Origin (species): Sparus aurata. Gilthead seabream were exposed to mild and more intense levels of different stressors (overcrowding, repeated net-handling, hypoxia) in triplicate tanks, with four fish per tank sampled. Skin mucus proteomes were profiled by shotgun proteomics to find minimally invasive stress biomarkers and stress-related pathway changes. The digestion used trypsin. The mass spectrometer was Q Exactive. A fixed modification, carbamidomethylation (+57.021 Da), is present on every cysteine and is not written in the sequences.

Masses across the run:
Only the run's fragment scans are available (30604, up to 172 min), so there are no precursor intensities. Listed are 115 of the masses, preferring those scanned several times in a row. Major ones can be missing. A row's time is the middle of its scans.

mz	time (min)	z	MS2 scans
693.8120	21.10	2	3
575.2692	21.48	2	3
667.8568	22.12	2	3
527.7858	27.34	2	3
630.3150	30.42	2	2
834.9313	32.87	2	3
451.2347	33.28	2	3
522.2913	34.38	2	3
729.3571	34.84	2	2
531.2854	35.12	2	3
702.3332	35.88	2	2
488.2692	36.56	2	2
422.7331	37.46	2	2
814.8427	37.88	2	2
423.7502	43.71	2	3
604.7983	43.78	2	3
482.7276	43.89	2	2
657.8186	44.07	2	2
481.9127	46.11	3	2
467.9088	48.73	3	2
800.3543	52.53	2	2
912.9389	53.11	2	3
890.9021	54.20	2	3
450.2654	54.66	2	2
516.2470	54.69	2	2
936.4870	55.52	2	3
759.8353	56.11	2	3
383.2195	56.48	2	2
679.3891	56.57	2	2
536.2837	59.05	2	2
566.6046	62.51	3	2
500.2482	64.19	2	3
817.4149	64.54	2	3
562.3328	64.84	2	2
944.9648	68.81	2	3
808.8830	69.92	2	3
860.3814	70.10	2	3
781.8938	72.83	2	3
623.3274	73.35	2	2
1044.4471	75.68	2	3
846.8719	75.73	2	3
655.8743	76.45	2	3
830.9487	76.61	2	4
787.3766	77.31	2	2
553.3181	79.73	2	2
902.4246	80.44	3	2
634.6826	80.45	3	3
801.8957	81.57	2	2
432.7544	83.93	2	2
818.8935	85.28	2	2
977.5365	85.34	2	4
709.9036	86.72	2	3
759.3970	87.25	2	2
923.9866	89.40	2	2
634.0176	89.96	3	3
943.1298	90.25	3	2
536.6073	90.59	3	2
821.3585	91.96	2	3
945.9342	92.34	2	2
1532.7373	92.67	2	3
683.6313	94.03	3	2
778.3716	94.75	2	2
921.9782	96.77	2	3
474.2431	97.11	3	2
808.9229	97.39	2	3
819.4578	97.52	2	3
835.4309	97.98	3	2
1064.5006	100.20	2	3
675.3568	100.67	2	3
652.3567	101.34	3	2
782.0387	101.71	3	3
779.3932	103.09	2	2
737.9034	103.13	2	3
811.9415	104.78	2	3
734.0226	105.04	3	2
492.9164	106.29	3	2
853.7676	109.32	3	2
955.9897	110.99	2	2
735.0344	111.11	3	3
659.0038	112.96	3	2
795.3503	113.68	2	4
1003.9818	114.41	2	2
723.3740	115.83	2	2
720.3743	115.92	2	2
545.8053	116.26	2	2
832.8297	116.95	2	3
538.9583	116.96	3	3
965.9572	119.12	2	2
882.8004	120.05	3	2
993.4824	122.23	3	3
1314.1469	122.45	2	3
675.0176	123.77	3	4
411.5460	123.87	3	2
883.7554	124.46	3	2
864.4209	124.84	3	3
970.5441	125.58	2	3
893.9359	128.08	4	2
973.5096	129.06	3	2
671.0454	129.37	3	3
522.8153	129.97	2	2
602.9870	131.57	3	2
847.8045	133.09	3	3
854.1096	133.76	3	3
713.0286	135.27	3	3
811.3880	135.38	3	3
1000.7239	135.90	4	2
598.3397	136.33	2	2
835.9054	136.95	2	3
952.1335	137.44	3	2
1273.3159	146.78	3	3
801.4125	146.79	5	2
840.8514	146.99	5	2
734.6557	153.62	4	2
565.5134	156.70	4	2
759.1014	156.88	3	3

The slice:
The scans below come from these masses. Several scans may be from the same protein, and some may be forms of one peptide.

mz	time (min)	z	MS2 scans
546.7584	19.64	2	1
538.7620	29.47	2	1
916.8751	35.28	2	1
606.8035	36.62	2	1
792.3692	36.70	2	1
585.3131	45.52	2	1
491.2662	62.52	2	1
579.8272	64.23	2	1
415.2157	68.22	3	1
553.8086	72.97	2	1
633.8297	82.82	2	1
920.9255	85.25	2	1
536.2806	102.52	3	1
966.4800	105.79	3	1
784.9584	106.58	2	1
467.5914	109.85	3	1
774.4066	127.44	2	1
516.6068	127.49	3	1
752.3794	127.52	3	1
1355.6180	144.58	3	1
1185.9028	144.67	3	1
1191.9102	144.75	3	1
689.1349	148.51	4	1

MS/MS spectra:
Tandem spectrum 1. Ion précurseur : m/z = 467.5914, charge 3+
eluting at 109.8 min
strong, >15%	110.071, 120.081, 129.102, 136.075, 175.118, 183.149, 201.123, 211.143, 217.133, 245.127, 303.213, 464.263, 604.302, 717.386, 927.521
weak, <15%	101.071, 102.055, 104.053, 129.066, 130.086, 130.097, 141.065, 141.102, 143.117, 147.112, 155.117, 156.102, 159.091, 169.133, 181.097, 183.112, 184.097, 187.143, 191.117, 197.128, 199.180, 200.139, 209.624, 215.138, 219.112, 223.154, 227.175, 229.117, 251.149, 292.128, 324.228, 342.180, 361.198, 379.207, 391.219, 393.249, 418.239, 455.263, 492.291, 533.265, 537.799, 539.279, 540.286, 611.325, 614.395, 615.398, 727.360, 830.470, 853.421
Identified fragments:
175.12: y1
303.21: y2
418.24: y3
209.62: y3(2+)
533.27: y4
604.30: y5
717.39: y6
830.47: y7
927.52: y8
464.26: y8(2+)
537.80: y9(2+)
391.22: y10(3+)
229.12: b2
455.26: y8-H2O(2+)
201.12: a2
183.15: LP-CO internal
199.18: II-CO internal
211.14: LP internal
217.13: PF-CO internal
227.18: II internal
245.13: PF internal
324.23: PII internal
342.18: PFP internal
120.08: Imm-F
Ranking:
#1 DLPFPIIADDKR isolated at M+1	90%

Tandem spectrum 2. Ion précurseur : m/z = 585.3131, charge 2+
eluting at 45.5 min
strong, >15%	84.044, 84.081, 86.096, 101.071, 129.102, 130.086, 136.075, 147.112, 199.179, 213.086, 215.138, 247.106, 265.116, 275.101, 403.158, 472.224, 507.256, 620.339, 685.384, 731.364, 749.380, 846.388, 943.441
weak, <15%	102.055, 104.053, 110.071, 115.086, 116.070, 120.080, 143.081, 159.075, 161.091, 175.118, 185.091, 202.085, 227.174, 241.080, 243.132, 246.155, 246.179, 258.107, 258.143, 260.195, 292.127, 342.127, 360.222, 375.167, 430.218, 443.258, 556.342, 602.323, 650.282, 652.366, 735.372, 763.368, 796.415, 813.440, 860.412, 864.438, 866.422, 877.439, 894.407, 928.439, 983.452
Identified fragments:
175.12: y1
246.16: y2
602.32: y6
731.36: y7
846.39: y8
943.44: y9
472.22: y9(2+)
227.17: b2
199.18: a2
258.11: EGA internal
342.13: PDE internal
84.04: Imm-E-H2O
86.10: Imm-L/I
102.06: Imm-E
Ranking:
#1 IIPDEGAVEAR	99%
Likely interfering peptide: EYQELM[Oxidation]NVK (2+), giving y1 147.11, y2 246.18, y3 360.22, y4 507.26, y5 620.34, y6 749.38, y7 877.44

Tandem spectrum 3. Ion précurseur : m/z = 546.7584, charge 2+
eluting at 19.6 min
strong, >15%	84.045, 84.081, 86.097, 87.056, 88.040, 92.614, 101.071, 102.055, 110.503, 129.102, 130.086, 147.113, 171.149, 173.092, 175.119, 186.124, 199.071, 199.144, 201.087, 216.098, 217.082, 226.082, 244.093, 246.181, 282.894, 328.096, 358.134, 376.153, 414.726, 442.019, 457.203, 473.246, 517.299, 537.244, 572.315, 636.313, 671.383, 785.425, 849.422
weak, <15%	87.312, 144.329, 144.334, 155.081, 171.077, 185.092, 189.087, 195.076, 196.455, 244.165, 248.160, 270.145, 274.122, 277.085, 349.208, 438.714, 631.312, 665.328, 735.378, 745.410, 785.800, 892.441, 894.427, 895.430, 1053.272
Identified fragments:
175.12: y1
537.24: y4
636.31: y5
735.38: y6
849.42: y7
244.09: b2
358.13: b3
457.20: b4
473.25: y4-CH4SO
572.32: y5-CH4SO
671.38: y6-CH4SO
785.43: y7-CH4SO
226.08: b2-H2O
87.06: a1
216.10: a2
84.05: Imm-E-H2O
101.07: Imm-Q
102.06: Imm-E
Ranking:
#1 NENVVSQM[Oxidation]R	99%

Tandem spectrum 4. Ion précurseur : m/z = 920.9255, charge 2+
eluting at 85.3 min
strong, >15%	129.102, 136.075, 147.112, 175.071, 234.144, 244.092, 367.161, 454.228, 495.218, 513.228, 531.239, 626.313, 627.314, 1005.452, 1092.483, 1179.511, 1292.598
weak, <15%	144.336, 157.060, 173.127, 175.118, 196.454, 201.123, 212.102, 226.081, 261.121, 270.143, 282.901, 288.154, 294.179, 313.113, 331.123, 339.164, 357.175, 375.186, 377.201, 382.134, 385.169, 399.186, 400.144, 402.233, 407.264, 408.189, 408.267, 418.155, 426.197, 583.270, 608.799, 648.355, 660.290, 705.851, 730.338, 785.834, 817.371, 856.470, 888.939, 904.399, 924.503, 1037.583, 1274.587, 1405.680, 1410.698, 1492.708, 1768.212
Identified fragments: -
Ranking: no peptide assigned

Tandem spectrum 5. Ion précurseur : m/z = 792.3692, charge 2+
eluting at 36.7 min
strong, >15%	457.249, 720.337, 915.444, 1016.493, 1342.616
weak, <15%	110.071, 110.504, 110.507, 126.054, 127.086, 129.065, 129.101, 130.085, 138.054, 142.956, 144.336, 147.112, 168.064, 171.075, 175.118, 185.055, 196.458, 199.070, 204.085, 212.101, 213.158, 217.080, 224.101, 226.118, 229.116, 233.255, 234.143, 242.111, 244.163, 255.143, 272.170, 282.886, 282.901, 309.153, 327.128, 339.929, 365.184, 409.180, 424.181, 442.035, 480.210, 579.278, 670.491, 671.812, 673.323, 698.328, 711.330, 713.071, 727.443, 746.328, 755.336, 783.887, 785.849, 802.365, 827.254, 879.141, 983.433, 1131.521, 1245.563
Identified fragments:
175.12: y1
272.17: y2
457.25: y4
673.32: y6
802.37: y7
915.44: y8
1016.49: y9
1131.52: y10
1245.56: y11
1342.62: y12
671.81: y12(2+)
720.34: y13(2+)
242.11: b3
255.14: y2-NH3
711.33: y13-H2O(2+)
224.10: b3-H2O
199.07: DT-H2O internal
212.10: PN internal
217.08: DT internal
309.15: PPN internal
327.13: PND internal
424.18: PPND internal
Ranking:
#1 SGPPNDTLETDANPR	99%

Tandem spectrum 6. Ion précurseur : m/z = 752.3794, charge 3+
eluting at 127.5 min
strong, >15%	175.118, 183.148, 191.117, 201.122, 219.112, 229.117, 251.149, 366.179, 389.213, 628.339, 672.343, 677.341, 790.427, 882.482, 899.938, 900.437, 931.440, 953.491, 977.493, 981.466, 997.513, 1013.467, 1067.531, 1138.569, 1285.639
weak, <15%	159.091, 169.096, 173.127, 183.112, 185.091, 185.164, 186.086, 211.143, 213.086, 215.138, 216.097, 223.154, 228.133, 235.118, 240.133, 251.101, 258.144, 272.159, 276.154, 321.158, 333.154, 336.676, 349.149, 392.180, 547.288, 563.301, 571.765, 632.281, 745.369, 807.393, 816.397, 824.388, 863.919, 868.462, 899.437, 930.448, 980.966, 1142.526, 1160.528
Identified fragments:
175.12: y1
868.46: y7
824.39: b9
1138.57: y10-NH3
997.51: y18-H2O(2+)
Ranking:
#1 VGSHITGGDIYGMVHENSLIR	60%
#2 SLTRGSSLANRSMQYGELER	5%
#3 another sequence or form	35%
More than one peptide fits the precursor and some of the fragments.
Likely interfering peptide: FAFANYINSSLEK (2+), giving b2 219.11, y2 276.15, b3 366.18, y5 563.30, y7 790.43, y8 953.49, y9 1067.53, y11 1285.64

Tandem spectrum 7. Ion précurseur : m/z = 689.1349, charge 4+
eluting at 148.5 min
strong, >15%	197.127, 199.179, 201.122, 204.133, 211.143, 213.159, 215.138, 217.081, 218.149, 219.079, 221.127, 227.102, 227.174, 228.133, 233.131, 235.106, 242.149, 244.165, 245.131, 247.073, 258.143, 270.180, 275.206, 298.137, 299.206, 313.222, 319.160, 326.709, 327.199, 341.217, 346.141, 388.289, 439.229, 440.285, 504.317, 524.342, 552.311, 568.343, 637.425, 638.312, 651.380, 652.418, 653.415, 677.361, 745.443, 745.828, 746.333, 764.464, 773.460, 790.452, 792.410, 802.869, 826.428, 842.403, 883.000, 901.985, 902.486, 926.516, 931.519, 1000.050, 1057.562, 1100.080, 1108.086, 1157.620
Identified fragments:
275.21: y2
388.29: y3
745.44: y6
931.52: y7
883.00: y14(2+)
926.52: y15(2+)
1000.05: y16(2+)
1057.56: y17(2+)
1108.09: y18(2+)
1157.62: y19(2+)
213.16: b2
270.18: b3
341.22: b4
440.29: b5
902.49: b9
313.22: a4
228.13: GAV internal
242.15: LGA internal
327.20: GAVV internal
Ranking:
#1 VLGAVVTDFSPLREPLQWLEDIKK	99%

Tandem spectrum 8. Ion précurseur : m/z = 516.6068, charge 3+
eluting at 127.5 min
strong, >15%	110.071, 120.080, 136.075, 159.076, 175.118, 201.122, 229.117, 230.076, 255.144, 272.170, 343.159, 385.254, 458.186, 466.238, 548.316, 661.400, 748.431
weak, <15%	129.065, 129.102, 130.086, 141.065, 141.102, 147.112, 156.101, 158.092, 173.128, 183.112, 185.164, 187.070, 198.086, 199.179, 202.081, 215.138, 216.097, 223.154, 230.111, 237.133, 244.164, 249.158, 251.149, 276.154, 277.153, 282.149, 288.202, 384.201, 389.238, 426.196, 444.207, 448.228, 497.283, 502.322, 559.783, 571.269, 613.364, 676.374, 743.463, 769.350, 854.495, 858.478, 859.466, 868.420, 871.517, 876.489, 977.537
Identified fragments:
175.12: y1
272.17: y2
385.25: y3
548.32: y4
661.40: y5
748.43: y6
876.49: y7
977.54: y8
229.12: b2
343.16: b3
458.19: b4
571.27: b5
158.09: y1-NH3
255.14: y2-NH3
858.48: y7-H2O
859.47: y7-NH3
201.12: a2
198.09: QS-H2O internal
202.08: ND-CO internal
215.14: LT internal
216.10: QS internal
230.08: ND internal
230.11: TQ internal
249.16: IY-CO internal
277.15: IY internal
444.21: NDLT internal
136.08: Imm-Y
Ranking:
#1 DINDLTQSIYIPR	99%
Likely interfering peptide: HLGSAPLQQLLLEK (3+), giving y1 147.11, b2 251.15, y2 276.15, y3 389.24, b5 466.24, y4 502.32, b7 676.37, y6 743.46, y7 871.52

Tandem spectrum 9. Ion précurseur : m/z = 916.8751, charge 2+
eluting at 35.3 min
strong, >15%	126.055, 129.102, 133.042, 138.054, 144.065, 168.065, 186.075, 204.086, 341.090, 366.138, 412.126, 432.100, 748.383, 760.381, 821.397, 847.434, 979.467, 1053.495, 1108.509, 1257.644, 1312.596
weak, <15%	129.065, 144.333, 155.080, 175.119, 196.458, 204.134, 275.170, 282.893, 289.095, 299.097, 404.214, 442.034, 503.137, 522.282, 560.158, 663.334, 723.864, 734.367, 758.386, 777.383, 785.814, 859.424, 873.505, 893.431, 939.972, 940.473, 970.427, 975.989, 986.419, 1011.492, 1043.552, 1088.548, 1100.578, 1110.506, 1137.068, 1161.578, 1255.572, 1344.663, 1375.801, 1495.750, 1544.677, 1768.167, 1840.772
Identified fragments:
275.17: y2
404.21: y3
663.33: y6
734.37: y7
821.40: y8
979.47: y10
1108.51: y11
1255.57: y12
1312.60: y13
129.10: y1-H2O
432.10: b3-H2O
503.14: b4-H2O
560.16: b5-H2O
133.04: Imm-C(cam)
Ranking:
#1 ECCAGFESASASTAEQK	99%

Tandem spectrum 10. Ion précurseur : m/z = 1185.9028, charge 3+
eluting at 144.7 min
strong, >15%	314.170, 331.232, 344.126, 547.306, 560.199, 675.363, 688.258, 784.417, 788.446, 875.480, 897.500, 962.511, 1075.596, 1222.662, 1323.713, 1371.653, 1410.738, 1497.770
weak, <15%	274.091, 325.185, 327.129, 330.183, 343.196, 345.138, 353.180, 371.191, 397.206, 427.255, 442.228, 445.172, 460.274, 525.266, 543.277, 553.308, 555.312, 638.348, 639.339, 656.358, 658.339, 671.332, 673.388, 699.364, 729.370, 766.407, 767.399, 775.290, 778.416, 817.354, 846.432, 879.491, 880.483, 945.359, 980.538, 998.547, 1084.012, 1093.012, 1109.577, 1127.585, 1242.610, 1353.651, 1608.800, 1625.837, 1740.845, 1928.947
Identified fragments:
331.23: y3
460.27: y4
547.31: y5
675.36: y6
788.45: y7
875.48: y8
962.51: y9
1075.60: y10
1222.66: y11
1323.71: y12
1410.74: y13
1497.77: y14
1625.84: y15
1740.85: y16
1093.01: y20(2+)
314.17: b3
427.26: b4
555.31: b5
656.36: b6
784.42: b7
897.50: b8
998.55: b9
1127.59: b10
1242.61: b11
1371.65: b12
658.34: y6-NH3
1608.80: y15-NH3
1084.01: y20-H2O(2+)
638.35: b6-H2O
766.41: b7-H2O
879.49: b8-H2O
880.48: b8-NH3
980.54: b9-H2O
1109.58: b10-H2O
1353.65: b12-H2O
325.19: LQT-H2O internal
327.13: TDQ-H2O internal
343.20: LQT internal
344.13: PMD internal
345.14: TDQ internal
353.18: ELQ-H2O internal
371.19: ELQ internal
442.23: AELQ internal
445.17: PMDT internal
560.20: PMDTD internal
688.26: PMDTDQ internal
Ranking:
#1 IAELQTQLTEDEPMDTDQSSTFLSSIQSEIAK	99%

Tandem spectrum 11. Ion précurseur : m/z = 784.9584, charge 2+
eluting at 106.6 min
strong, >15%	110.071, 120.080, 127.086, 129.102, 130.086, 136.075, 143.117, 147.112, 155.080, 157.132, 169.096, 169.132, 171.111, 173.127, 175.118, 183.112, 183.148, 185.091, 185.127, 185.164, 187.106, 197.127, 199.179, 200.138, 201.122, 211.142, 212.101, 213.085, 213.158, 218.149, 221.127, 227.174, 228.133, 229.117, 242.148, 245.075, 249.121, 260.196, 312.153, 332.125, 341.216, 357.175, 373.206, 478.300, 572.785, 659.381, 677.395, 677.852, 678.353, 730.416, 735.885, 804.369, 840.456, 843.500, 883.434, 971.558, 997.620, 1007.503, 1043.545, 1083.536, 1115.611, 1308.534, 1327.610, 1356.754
Identified fragments:
175.12: y1
659.38: y6
730.42: y7
843.50: y8
971.56: y9
1115.61: y11
1356.75: y13
213.16: b2
185.16: a2
Ranking:
#1 LVLQGSQLAALTQAR	99%
Likely interfering peptide: AGLDEDQYAQFLAK (2+), giving y1 147.11, y2 218.15, b3 242.15, b4 357.18, y4 478.30, y6 677.40, y7 840.46, y9 1083.54, y11 1327.61

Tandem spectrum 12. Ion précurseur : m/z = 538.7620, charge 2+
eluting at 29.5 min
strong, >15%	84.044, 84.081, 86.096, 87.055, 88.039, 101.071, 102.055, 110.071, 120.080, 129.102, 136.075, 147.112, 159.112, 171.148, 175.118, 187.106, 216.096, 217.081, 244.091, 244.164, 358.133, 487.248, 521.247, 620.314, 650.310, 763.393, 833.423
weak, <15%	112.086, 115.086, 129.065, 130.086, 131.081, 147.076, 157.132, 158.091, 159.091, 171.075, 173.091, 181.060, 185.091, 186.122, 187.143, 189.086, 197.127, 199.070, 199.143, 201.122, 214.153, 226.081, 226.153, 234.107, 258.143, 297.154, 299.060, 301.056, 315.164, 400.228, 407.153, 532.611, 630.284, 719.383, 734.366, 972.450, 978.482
Compared with scan 3, this peptide measures about 15.99 Da lighter. Shared peaks include scan 3's b2, b3 and y1. Shifted by that mass: scan 3's y4 to 521.25, y5 to 620.31, y6 to 719.38, y7 to 833.42.
Identified fragments:
175.12: y1
521.25: y4
620.31: y5
719.38: y6
833.42: y7
244.09: b2
358.13: b3
158.09: y1-NH3
226.08: b2-H2O
87.06: a1
216.10: a2
297.15: VSQ-H2O internal
315.16: VSQ internal
84.04: Imm-E-H2O
101.07: Imm-Q
102.06: Imm-E
112.09: Imm-R-NH3
Ranking:
#1 NENVVSQMR	99%

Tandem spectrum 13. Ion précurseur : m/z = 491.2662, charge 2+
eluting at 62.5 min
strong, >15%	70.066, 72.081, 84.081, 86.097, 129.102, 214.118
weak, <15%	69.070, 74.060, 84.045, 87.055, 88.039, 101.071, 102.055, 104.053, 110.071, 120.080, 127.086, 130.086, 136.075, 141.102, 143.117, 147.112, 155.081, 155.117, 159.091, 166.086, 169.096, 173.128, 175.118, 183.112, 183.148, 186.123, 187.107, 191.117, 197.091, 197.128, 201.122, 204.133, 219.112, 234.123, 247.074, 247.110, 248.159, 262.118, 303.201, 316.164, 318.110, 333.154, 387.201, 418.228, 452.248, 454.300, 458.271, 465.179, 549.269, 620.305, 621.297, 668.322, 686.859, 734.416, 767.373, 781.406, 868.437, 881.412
Identified fragments:
147.11: y1
248.16: y2
452.25: y4
668.32: y6
781.41: y7
868.44: y8
201.12: b2
129.10: y1-H2O
130.09: y1-NH3
183.11: b2-H2O
173.13: a2
74.06: Imm-T
84.05: Imm-E-H2O
84.08: Imm-K-NH3
86.10: Imm-L/I
102.06: Imm-E
120.08: Imm-F
Ranking:
#1 ISLSEGFTK	99%
Likely interfering peptide: VNFAMDVGK (2+), giving y2 204.13, b2 214.12, y3 303.20, y4 418.23, y5 549.27, y6 620.31, y7 767.37, y8 881.41

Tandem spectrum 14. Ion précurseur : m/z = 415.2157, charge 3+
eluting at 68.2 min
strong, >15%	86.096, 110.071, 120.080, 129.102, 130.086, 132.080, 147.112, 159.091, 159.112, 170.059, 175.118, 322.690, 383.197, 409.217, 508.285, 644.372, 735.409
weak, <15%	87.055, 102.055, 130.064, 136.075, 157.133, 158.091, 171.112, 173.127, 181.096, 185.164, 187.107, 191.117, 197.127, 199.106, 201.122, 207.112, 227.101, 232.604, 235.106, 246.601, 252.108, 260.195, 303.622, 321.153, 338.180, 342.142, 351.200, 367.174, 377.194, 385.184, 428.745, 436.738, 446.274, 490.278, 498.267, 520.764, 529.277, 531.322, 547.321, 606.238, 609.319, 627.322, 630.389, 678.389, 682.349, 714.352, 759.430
Identified fragments:
175.12: y1
338.18: y2
409.22: y3
508.29: y4
678.39: y6
735.41: y7
436.74: y8(2+)
529.28: y10(2+)
158.09: y1-NH3
321.15: y2-NH3
490.28: y4-H2O
520.76: y10-NH3(2+)
246.60: b4-NH3(2+)
606.24: b6-NH3
303.62: b6-NH3(2+)
252.11: HGG internal
86.10: Imm-L/I
87.06: Imm-N
110.07: Imm-H
136.08: Imm-Y
159.09: Imm-W
Ranking:
#1 WANHGGLVAYR	99%

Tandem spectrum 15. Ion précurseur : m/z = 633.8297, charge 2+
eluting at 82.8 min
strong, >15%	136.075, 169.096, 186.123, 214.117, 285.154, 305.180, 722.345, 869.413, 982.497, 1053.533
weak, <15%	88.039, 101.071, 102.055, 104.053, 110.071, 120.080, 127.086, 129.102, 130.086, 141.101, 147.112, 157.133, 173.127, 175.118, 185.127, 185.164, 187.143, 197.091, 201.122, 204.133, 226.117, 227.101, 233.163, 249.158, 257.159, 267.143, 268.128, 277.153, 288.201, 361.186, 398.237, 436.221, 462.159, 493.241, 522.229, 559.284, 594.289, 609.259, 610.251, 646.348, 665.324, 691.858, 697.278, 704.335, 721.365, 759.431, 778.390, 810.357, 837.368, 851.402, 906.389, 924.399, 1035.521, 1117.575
Identified fragments:
147.11: y1
204.13: y2
305.18: y3
436.22: y4
493.24: y5
594.29: y6
665.32: y7
722.35: y8
869.41: y9
982.50: y10
1053.53: y11
214.12: b2
285.15: b3
398.24: b4
129.10: y1-H2O
130.09: y1-NH3
704.34: y8-H2O
851.40: y9-H2O
1035.52: y11-H2O
197.09: b2-NH3
267.14: b3-H2O
268.13: b3-NH3
186.12: a2
257.16: a3
157.13: AI-CO internal
185.13: AI internal
104.05: Imm-M
120.08: Imm-F
Ranking:
#1 NVAIFGATGMTGK	99%

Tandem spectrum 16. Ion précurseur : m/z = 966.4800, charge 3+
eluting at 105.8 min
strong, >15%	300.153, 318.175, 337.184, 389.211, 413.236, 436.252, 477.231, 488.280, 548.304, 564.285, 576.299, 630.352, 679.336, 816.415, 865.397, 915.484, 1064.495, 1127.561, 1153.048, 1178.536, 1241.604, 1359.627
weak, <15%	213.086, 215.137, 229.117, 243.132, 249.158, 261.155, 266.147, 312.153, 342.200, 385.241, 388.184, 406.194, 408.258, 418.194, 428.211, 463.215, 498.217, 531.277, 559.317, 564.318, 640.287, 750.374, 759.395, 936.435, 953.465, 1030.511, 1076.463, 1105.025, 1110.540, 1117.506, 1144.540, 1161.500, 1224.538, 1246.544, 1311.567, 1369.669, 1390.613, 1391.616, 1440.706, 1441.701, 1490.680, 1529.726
Identified fragments: -
Ranking: unidentified

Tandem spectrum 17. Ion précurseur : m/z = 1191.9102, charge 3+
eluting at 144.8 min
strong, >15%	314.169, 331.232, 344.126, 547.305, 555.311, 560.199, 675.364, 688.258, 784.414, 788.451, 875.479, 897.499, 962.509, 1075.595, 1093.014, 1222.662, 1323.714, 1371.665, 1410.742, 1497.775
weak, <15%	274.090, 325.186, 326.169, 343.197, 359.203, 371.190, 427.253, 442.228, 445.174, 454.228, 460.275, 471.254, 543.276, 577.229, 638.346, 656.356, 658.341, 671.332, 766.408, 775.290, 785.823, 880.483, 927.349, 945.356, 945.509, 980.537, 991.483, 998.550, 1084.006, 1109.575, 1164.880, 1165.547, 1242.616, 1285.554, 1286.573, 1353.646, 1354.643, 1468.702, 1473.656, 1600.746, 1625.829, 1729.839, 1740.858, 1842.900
Identified fragments:
331.23: y3
460.28: y4
547.31: y5
675.36: y6
788.45: y7
875.48: y8
962.51: y9
1075.60: y10
1222.66: y11
1323.71: y12
1410.74: y13
1497.78: y14
1625.83: y15
1740.86: y16
314.17: b3
427.25: b4
555.31: b5
656.36: b6
784.41: b7
897.50: b8
998.55: b9
1242.62: b11
1371.67: b12
1468.70: b13
658.34: y6-NH3
638.35: b6-H2O
766.41: b7-H2O
980.54: b9-H2O
1109.58: b10-H2O
1353.65: b12-H2O
1354.64: b12-NH3
325.19: LQT-H2O internal
343.20: LQT internal
371.19: ELQ internal
442.23: AELQ internal
471.25: LQTQ internal
Ranking:
#1 IAELQTQLTEDEPM[Oxidation]DTDQSSTFLSSIQSEIAK isolated at M+2	90%

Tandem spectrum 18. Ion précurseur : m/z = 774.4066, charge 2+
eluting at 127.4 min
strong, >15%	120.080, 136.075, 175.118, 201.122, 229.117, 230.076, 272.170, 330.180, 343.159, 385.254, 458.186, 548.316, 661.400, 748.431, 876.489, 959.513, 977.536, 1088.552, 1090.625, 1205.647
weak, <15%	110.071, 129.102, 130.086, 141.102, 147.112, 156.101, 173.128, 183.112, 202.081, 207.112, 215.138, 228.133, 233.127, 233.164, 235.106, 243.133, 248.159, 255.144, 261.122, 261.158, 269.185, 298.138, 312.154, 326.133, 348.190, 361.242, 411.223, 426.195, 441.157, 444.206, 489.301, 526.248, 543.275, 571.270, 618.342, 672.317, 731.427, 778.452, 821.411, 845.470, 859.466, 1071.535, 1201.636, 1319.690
Same neutral mass as scan 8, in a different charge state and at about the same time. Shared peaks include scan 8's y1, y2, y3, y4, y5, y6, y7 and y8.
Identified fragments:
175.12: y1
272.17: y2
385.25: y3
548.32: y4
661.40: y5
748.43: y6
876.49: y7
977.54: y8
1090.63: y9
1205.65: y10
1319.69: y11
229.12: b2
343.16: b3
458.19: b4
571.27: b5
672.32: b6
255.14: y2-NH3
859.47: y7-NH3
326.13: b3-NH3
441.16: b4-NH3
201.12: a2
543.28: a5
202.08: ND-CO internal
215.14: LT internal
228.13: IN internal
230.08: ND internal
444.21: NDLT internal
136.08: Imm-Y
Ranking:
#1 DINDLTQSIYIPR	99%

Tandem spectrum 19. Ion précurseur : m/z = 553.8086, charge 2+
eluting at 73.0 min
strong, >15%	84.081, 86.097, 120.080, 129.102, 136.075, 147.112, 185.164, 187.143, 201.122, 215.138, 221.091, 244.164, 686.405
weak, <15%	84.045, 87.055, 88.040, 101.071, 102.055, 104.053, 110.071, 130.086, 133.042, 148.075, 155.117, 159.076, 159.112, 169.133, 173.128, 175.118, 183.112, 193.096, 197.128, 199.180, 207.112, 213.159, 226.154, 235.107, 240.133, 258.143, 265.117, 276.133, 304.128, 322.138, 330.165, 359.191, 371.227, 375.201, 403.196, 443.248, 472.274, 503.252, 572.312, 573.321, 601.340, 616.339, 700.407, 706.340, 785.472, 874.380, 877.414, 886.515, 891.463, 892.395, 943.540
Identified fragments:
147.11: y1
244.16: y2
359.19: y3
472.27: y4
573.32: y5
686.41: y6
785.47: y7
886.52: y8
943.54: y9
221.09: b2
322.14: b3
129.10: y1-H2O
130.09: y1-NH3
226.15: y2-H2O
304.13: b3-H2O
403.20: b4-H2O
193.10: a2
159.08: GT internal
173.13: TV-CO internal
183.11: TV-H2O internal
185.16: VL-CO internal
187.14: LT-CO internal
197.13: LT-H2O internal
201.12: TV internal
213.16: VL internal
215.14: LT internal
240.13: GTV-H2O internal
258.14: GTV internal
330.17: TLD internal
371.23: GTVL internal
443.25: LTLD internal
84.08: Imm-K-NH3
86.10: Imm-L/I
88.04: Imm-D
136.08: Imm-Y
Ranking:
#1 YGTVLTLDPK	99%

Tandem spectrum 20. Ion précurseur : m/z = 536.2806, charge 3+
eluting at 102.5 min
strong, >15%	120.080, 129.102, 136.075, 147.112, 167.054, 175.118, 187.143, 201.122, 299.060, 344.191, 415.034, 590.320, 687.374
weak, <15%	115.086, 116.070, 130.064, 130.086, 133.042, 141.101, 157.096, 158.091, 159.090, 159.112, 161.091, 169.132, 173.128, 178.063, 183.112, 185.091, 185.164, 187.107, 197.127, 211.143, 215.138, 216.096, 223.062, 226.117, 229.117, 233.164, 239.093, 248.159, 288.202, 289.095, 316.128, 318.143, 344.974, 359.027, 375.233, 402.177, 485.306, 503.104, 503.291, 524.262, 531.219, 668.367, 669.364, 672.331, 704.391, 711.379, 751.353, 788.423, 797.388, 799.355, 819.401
Identified fragments:
175.12: y1
288.20: y2
375.23: y3
503.29: y4
590.32: y5
687.37: y6
344.19: y6(2+)
788.42: y7
229.12: b2
672.33: b5
819.40: b6
158.09: y1-NH3
669.36: y6-H2O
201.12: a2
157.10: PS-CO internal
185.09: PS internal
216.10: SQ internal
316.13: WE internal
120.08: Imm-F
159.09: Imm-W
Ranking:
#1 DIKWEFTPSQSLR	99%

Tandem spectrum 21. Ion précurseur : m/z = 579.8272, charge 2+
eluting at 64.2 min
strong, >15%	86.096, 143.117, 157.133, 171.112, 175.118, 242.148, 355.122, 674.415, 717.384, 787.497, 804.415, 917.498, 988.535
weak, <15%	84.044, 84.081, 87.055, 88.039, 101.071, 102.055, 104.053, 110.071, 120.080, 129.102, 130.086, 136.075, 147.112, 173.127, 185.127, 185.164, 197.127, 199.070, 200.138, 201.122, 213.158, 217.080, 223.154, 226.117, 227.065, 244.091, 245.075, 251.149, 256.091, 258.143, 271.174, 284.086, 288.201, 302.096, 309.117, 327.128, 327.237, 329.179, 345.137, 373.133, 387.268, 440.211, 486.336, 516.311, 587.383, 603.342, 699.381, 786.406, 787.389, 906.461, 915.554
Identified fragments:
175.12: y1
288.20: y2
387.27: y3
516.31: y4
603.34: y5
717.38: y6
804.42: y7
917.50: y8
988.54: y9
171.11: b2
242.15: b3
271.17: y2-NH3
786.41: y7-H2O
787.39: y7-NH3
143.12: a2
157.13: LA-CO internal
173.13: LS-CO internal
185.13: LA internal
185.16: VI-CO internal
199.07: SE-H2O internal
201.12: LS internal
213.16: VI internal
217.08: SE internal
84.04: Imm-E-H2O
86.10: Imm-L/I
87.06: Imm-N
102.06: Imm-E
Ranking:
#1 GLALSNSEVIR	99%
Likely interfering peptide: EDGAISTVVIR (2+), giving b2 245.08, b3 302.10, b4 373.13, y4 486.34, y5 587.38, y6 674.42, y7 787.50, y9 915.55

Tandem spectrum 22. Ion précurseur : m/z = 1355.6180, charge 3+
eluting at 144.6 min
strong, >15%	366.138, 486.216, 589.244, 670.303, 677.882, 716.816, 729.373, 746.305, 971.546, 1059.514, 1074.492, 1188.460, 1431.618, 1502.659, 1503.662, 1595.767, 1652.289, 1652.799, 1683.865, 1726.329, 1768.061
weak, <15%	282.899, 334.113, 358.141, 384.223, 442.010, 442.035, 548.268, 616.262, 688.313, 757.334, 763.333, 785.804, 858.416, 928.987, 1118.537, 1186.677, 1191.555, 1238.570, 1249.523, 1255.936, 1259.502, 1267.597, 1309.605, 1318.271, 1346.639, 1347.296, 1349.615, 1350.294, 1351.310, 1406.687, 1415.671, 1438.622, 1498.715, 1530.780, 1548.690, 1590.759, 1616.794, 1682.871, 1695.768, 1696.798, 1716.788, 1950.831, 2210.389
Identified fragments: -
Ranking: no peptide assigned

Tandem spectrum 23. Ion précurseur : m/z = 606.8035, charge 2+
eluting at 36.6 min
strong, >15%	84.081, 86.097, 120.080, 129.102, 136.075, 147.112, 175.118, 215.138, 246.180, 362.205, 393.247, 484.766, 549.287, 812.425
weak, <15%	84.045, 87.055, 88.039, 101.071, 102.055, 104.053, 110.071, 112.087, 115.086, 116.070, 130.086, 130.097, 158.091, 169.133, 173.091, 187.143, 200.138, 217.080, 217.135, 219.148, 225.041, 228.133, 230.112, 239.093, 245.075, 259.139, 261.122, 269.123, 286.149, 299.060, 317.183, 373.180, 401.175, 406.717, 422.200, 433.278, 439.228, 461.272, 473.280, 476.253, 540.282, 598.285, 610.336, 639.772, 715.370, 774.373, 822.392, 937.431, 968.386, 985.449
Identified fragments:
175.12: y1
439.23: y3
715.37: y5
812.43: y6
406.72: y6(2+)
484.77: y7(2+)
549.29: y8(2+)
245.08: b2
401.18: b3
774.37: b6
937.43: b7
158.09: y1-NH3
259.14: y2-NH3
422.20: y3-NH3
476.25: y7-NH3(2+)
540.28: y8-H2O(2+)
88.04: a1
217.08: a2
373.18: a3
598.29: precursor-NH3(2+)
261.12: PY internal
286.15: ER internal
84.05: Imm-E-H2O
86.10: Imm-L/I
102.06: Imm-E
112.09: Imm-R-NH3
136.08: Imm-Y
Ranking:
#1 DERPYIYTR	99%

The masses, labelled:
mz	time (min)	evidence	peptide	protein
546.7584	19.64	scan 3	NENVVSQM[Oxidation]R	trim25
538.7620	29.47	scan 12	NENVVSQMR	trim25
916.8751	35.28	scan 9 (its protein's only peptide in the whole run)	ECCAGFESASASTAEQK	HEATR3 (rests on one peptide)
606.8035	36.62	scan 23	DERPYIYTR	cpdp
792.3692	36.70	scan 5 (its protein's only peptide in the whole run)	SGPPNDTLETDANPR	CASP7 (rests on one peptide)
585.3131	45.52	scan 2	IIPDEGAVEAR	CCDC124
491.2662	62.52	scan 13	ISLSEGFTK	trim25
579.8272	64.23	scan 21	GLALSNSEVIR	UCHL5
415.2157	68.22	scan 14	WANHGGLVAYR	INPP1
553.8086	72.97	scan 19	YGTVLTLDPK	trim25
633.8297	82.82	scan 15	NVAIFGATGMTGK	BLVRB
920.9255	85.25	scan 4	unknown	-
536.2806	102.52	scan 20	DIKWEFTPSQSLR	ATP6V1A
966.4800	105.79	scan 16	unknown	-
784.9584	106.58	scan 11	LVLQGSQLAALTQAR	CHD8
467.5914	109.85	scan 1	DLPFPIIADDKR isolated at M+1	prdx6
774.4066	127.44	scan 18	DINDLTQSIYIPR	ATP6V1A
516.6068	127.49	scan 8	DINDLTQSIYIPR	ATP6V1A
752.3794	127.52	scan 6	VGSHITGGDIYGMVHENSLIR (uncertain)	a variant or close relative of ATP6V1A, if the peptide is right
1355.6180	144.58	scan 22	unknown	-
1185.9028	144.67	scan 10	IAELQTQLTEDEPMDTDQSSTFLSSIQSEIAK	UCHL5
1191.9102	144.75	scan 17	IAELQTQLTEDEPM[Oxidation]DTDQSSTFLSSIQSEIAK isolated at M+2	UCHL5
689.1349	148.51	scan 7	VLGAVVTDFSPLREPLQWLEDIKK	cpdp

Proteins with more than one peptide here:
- Scans 3, 12, 13 and 19: 3 peptides of RING-type E3 ubiquitin transferase (trim25, A0A671TF56). These scans cover residues 213-221, 436-445 and 451-459 of its 612 residues.
- Scans 7 and 23: 2 peptides of Deoxyribodipyrimidine photo-lyase (cpdp, A0A671ULS9). These scans cover residues 201-224 and 420-428 of its 547 residues.
- Scans 8, 18 and 20: 2 peptides of H(+)-transporting two-sector ATPase (ATP6V1A, A0A671TRX5). These scans cover residues 108-120 and 130-142 of its 619 residues. Scan 6 may belong here too.
- Scans 10, 17 and 21: 2 peptides of Ubiquitin carboxyl-terminal hydrolase (UCHL5, A0A671VQX5). These scans cover residues 127-137 and 235-266 of its 339 residues.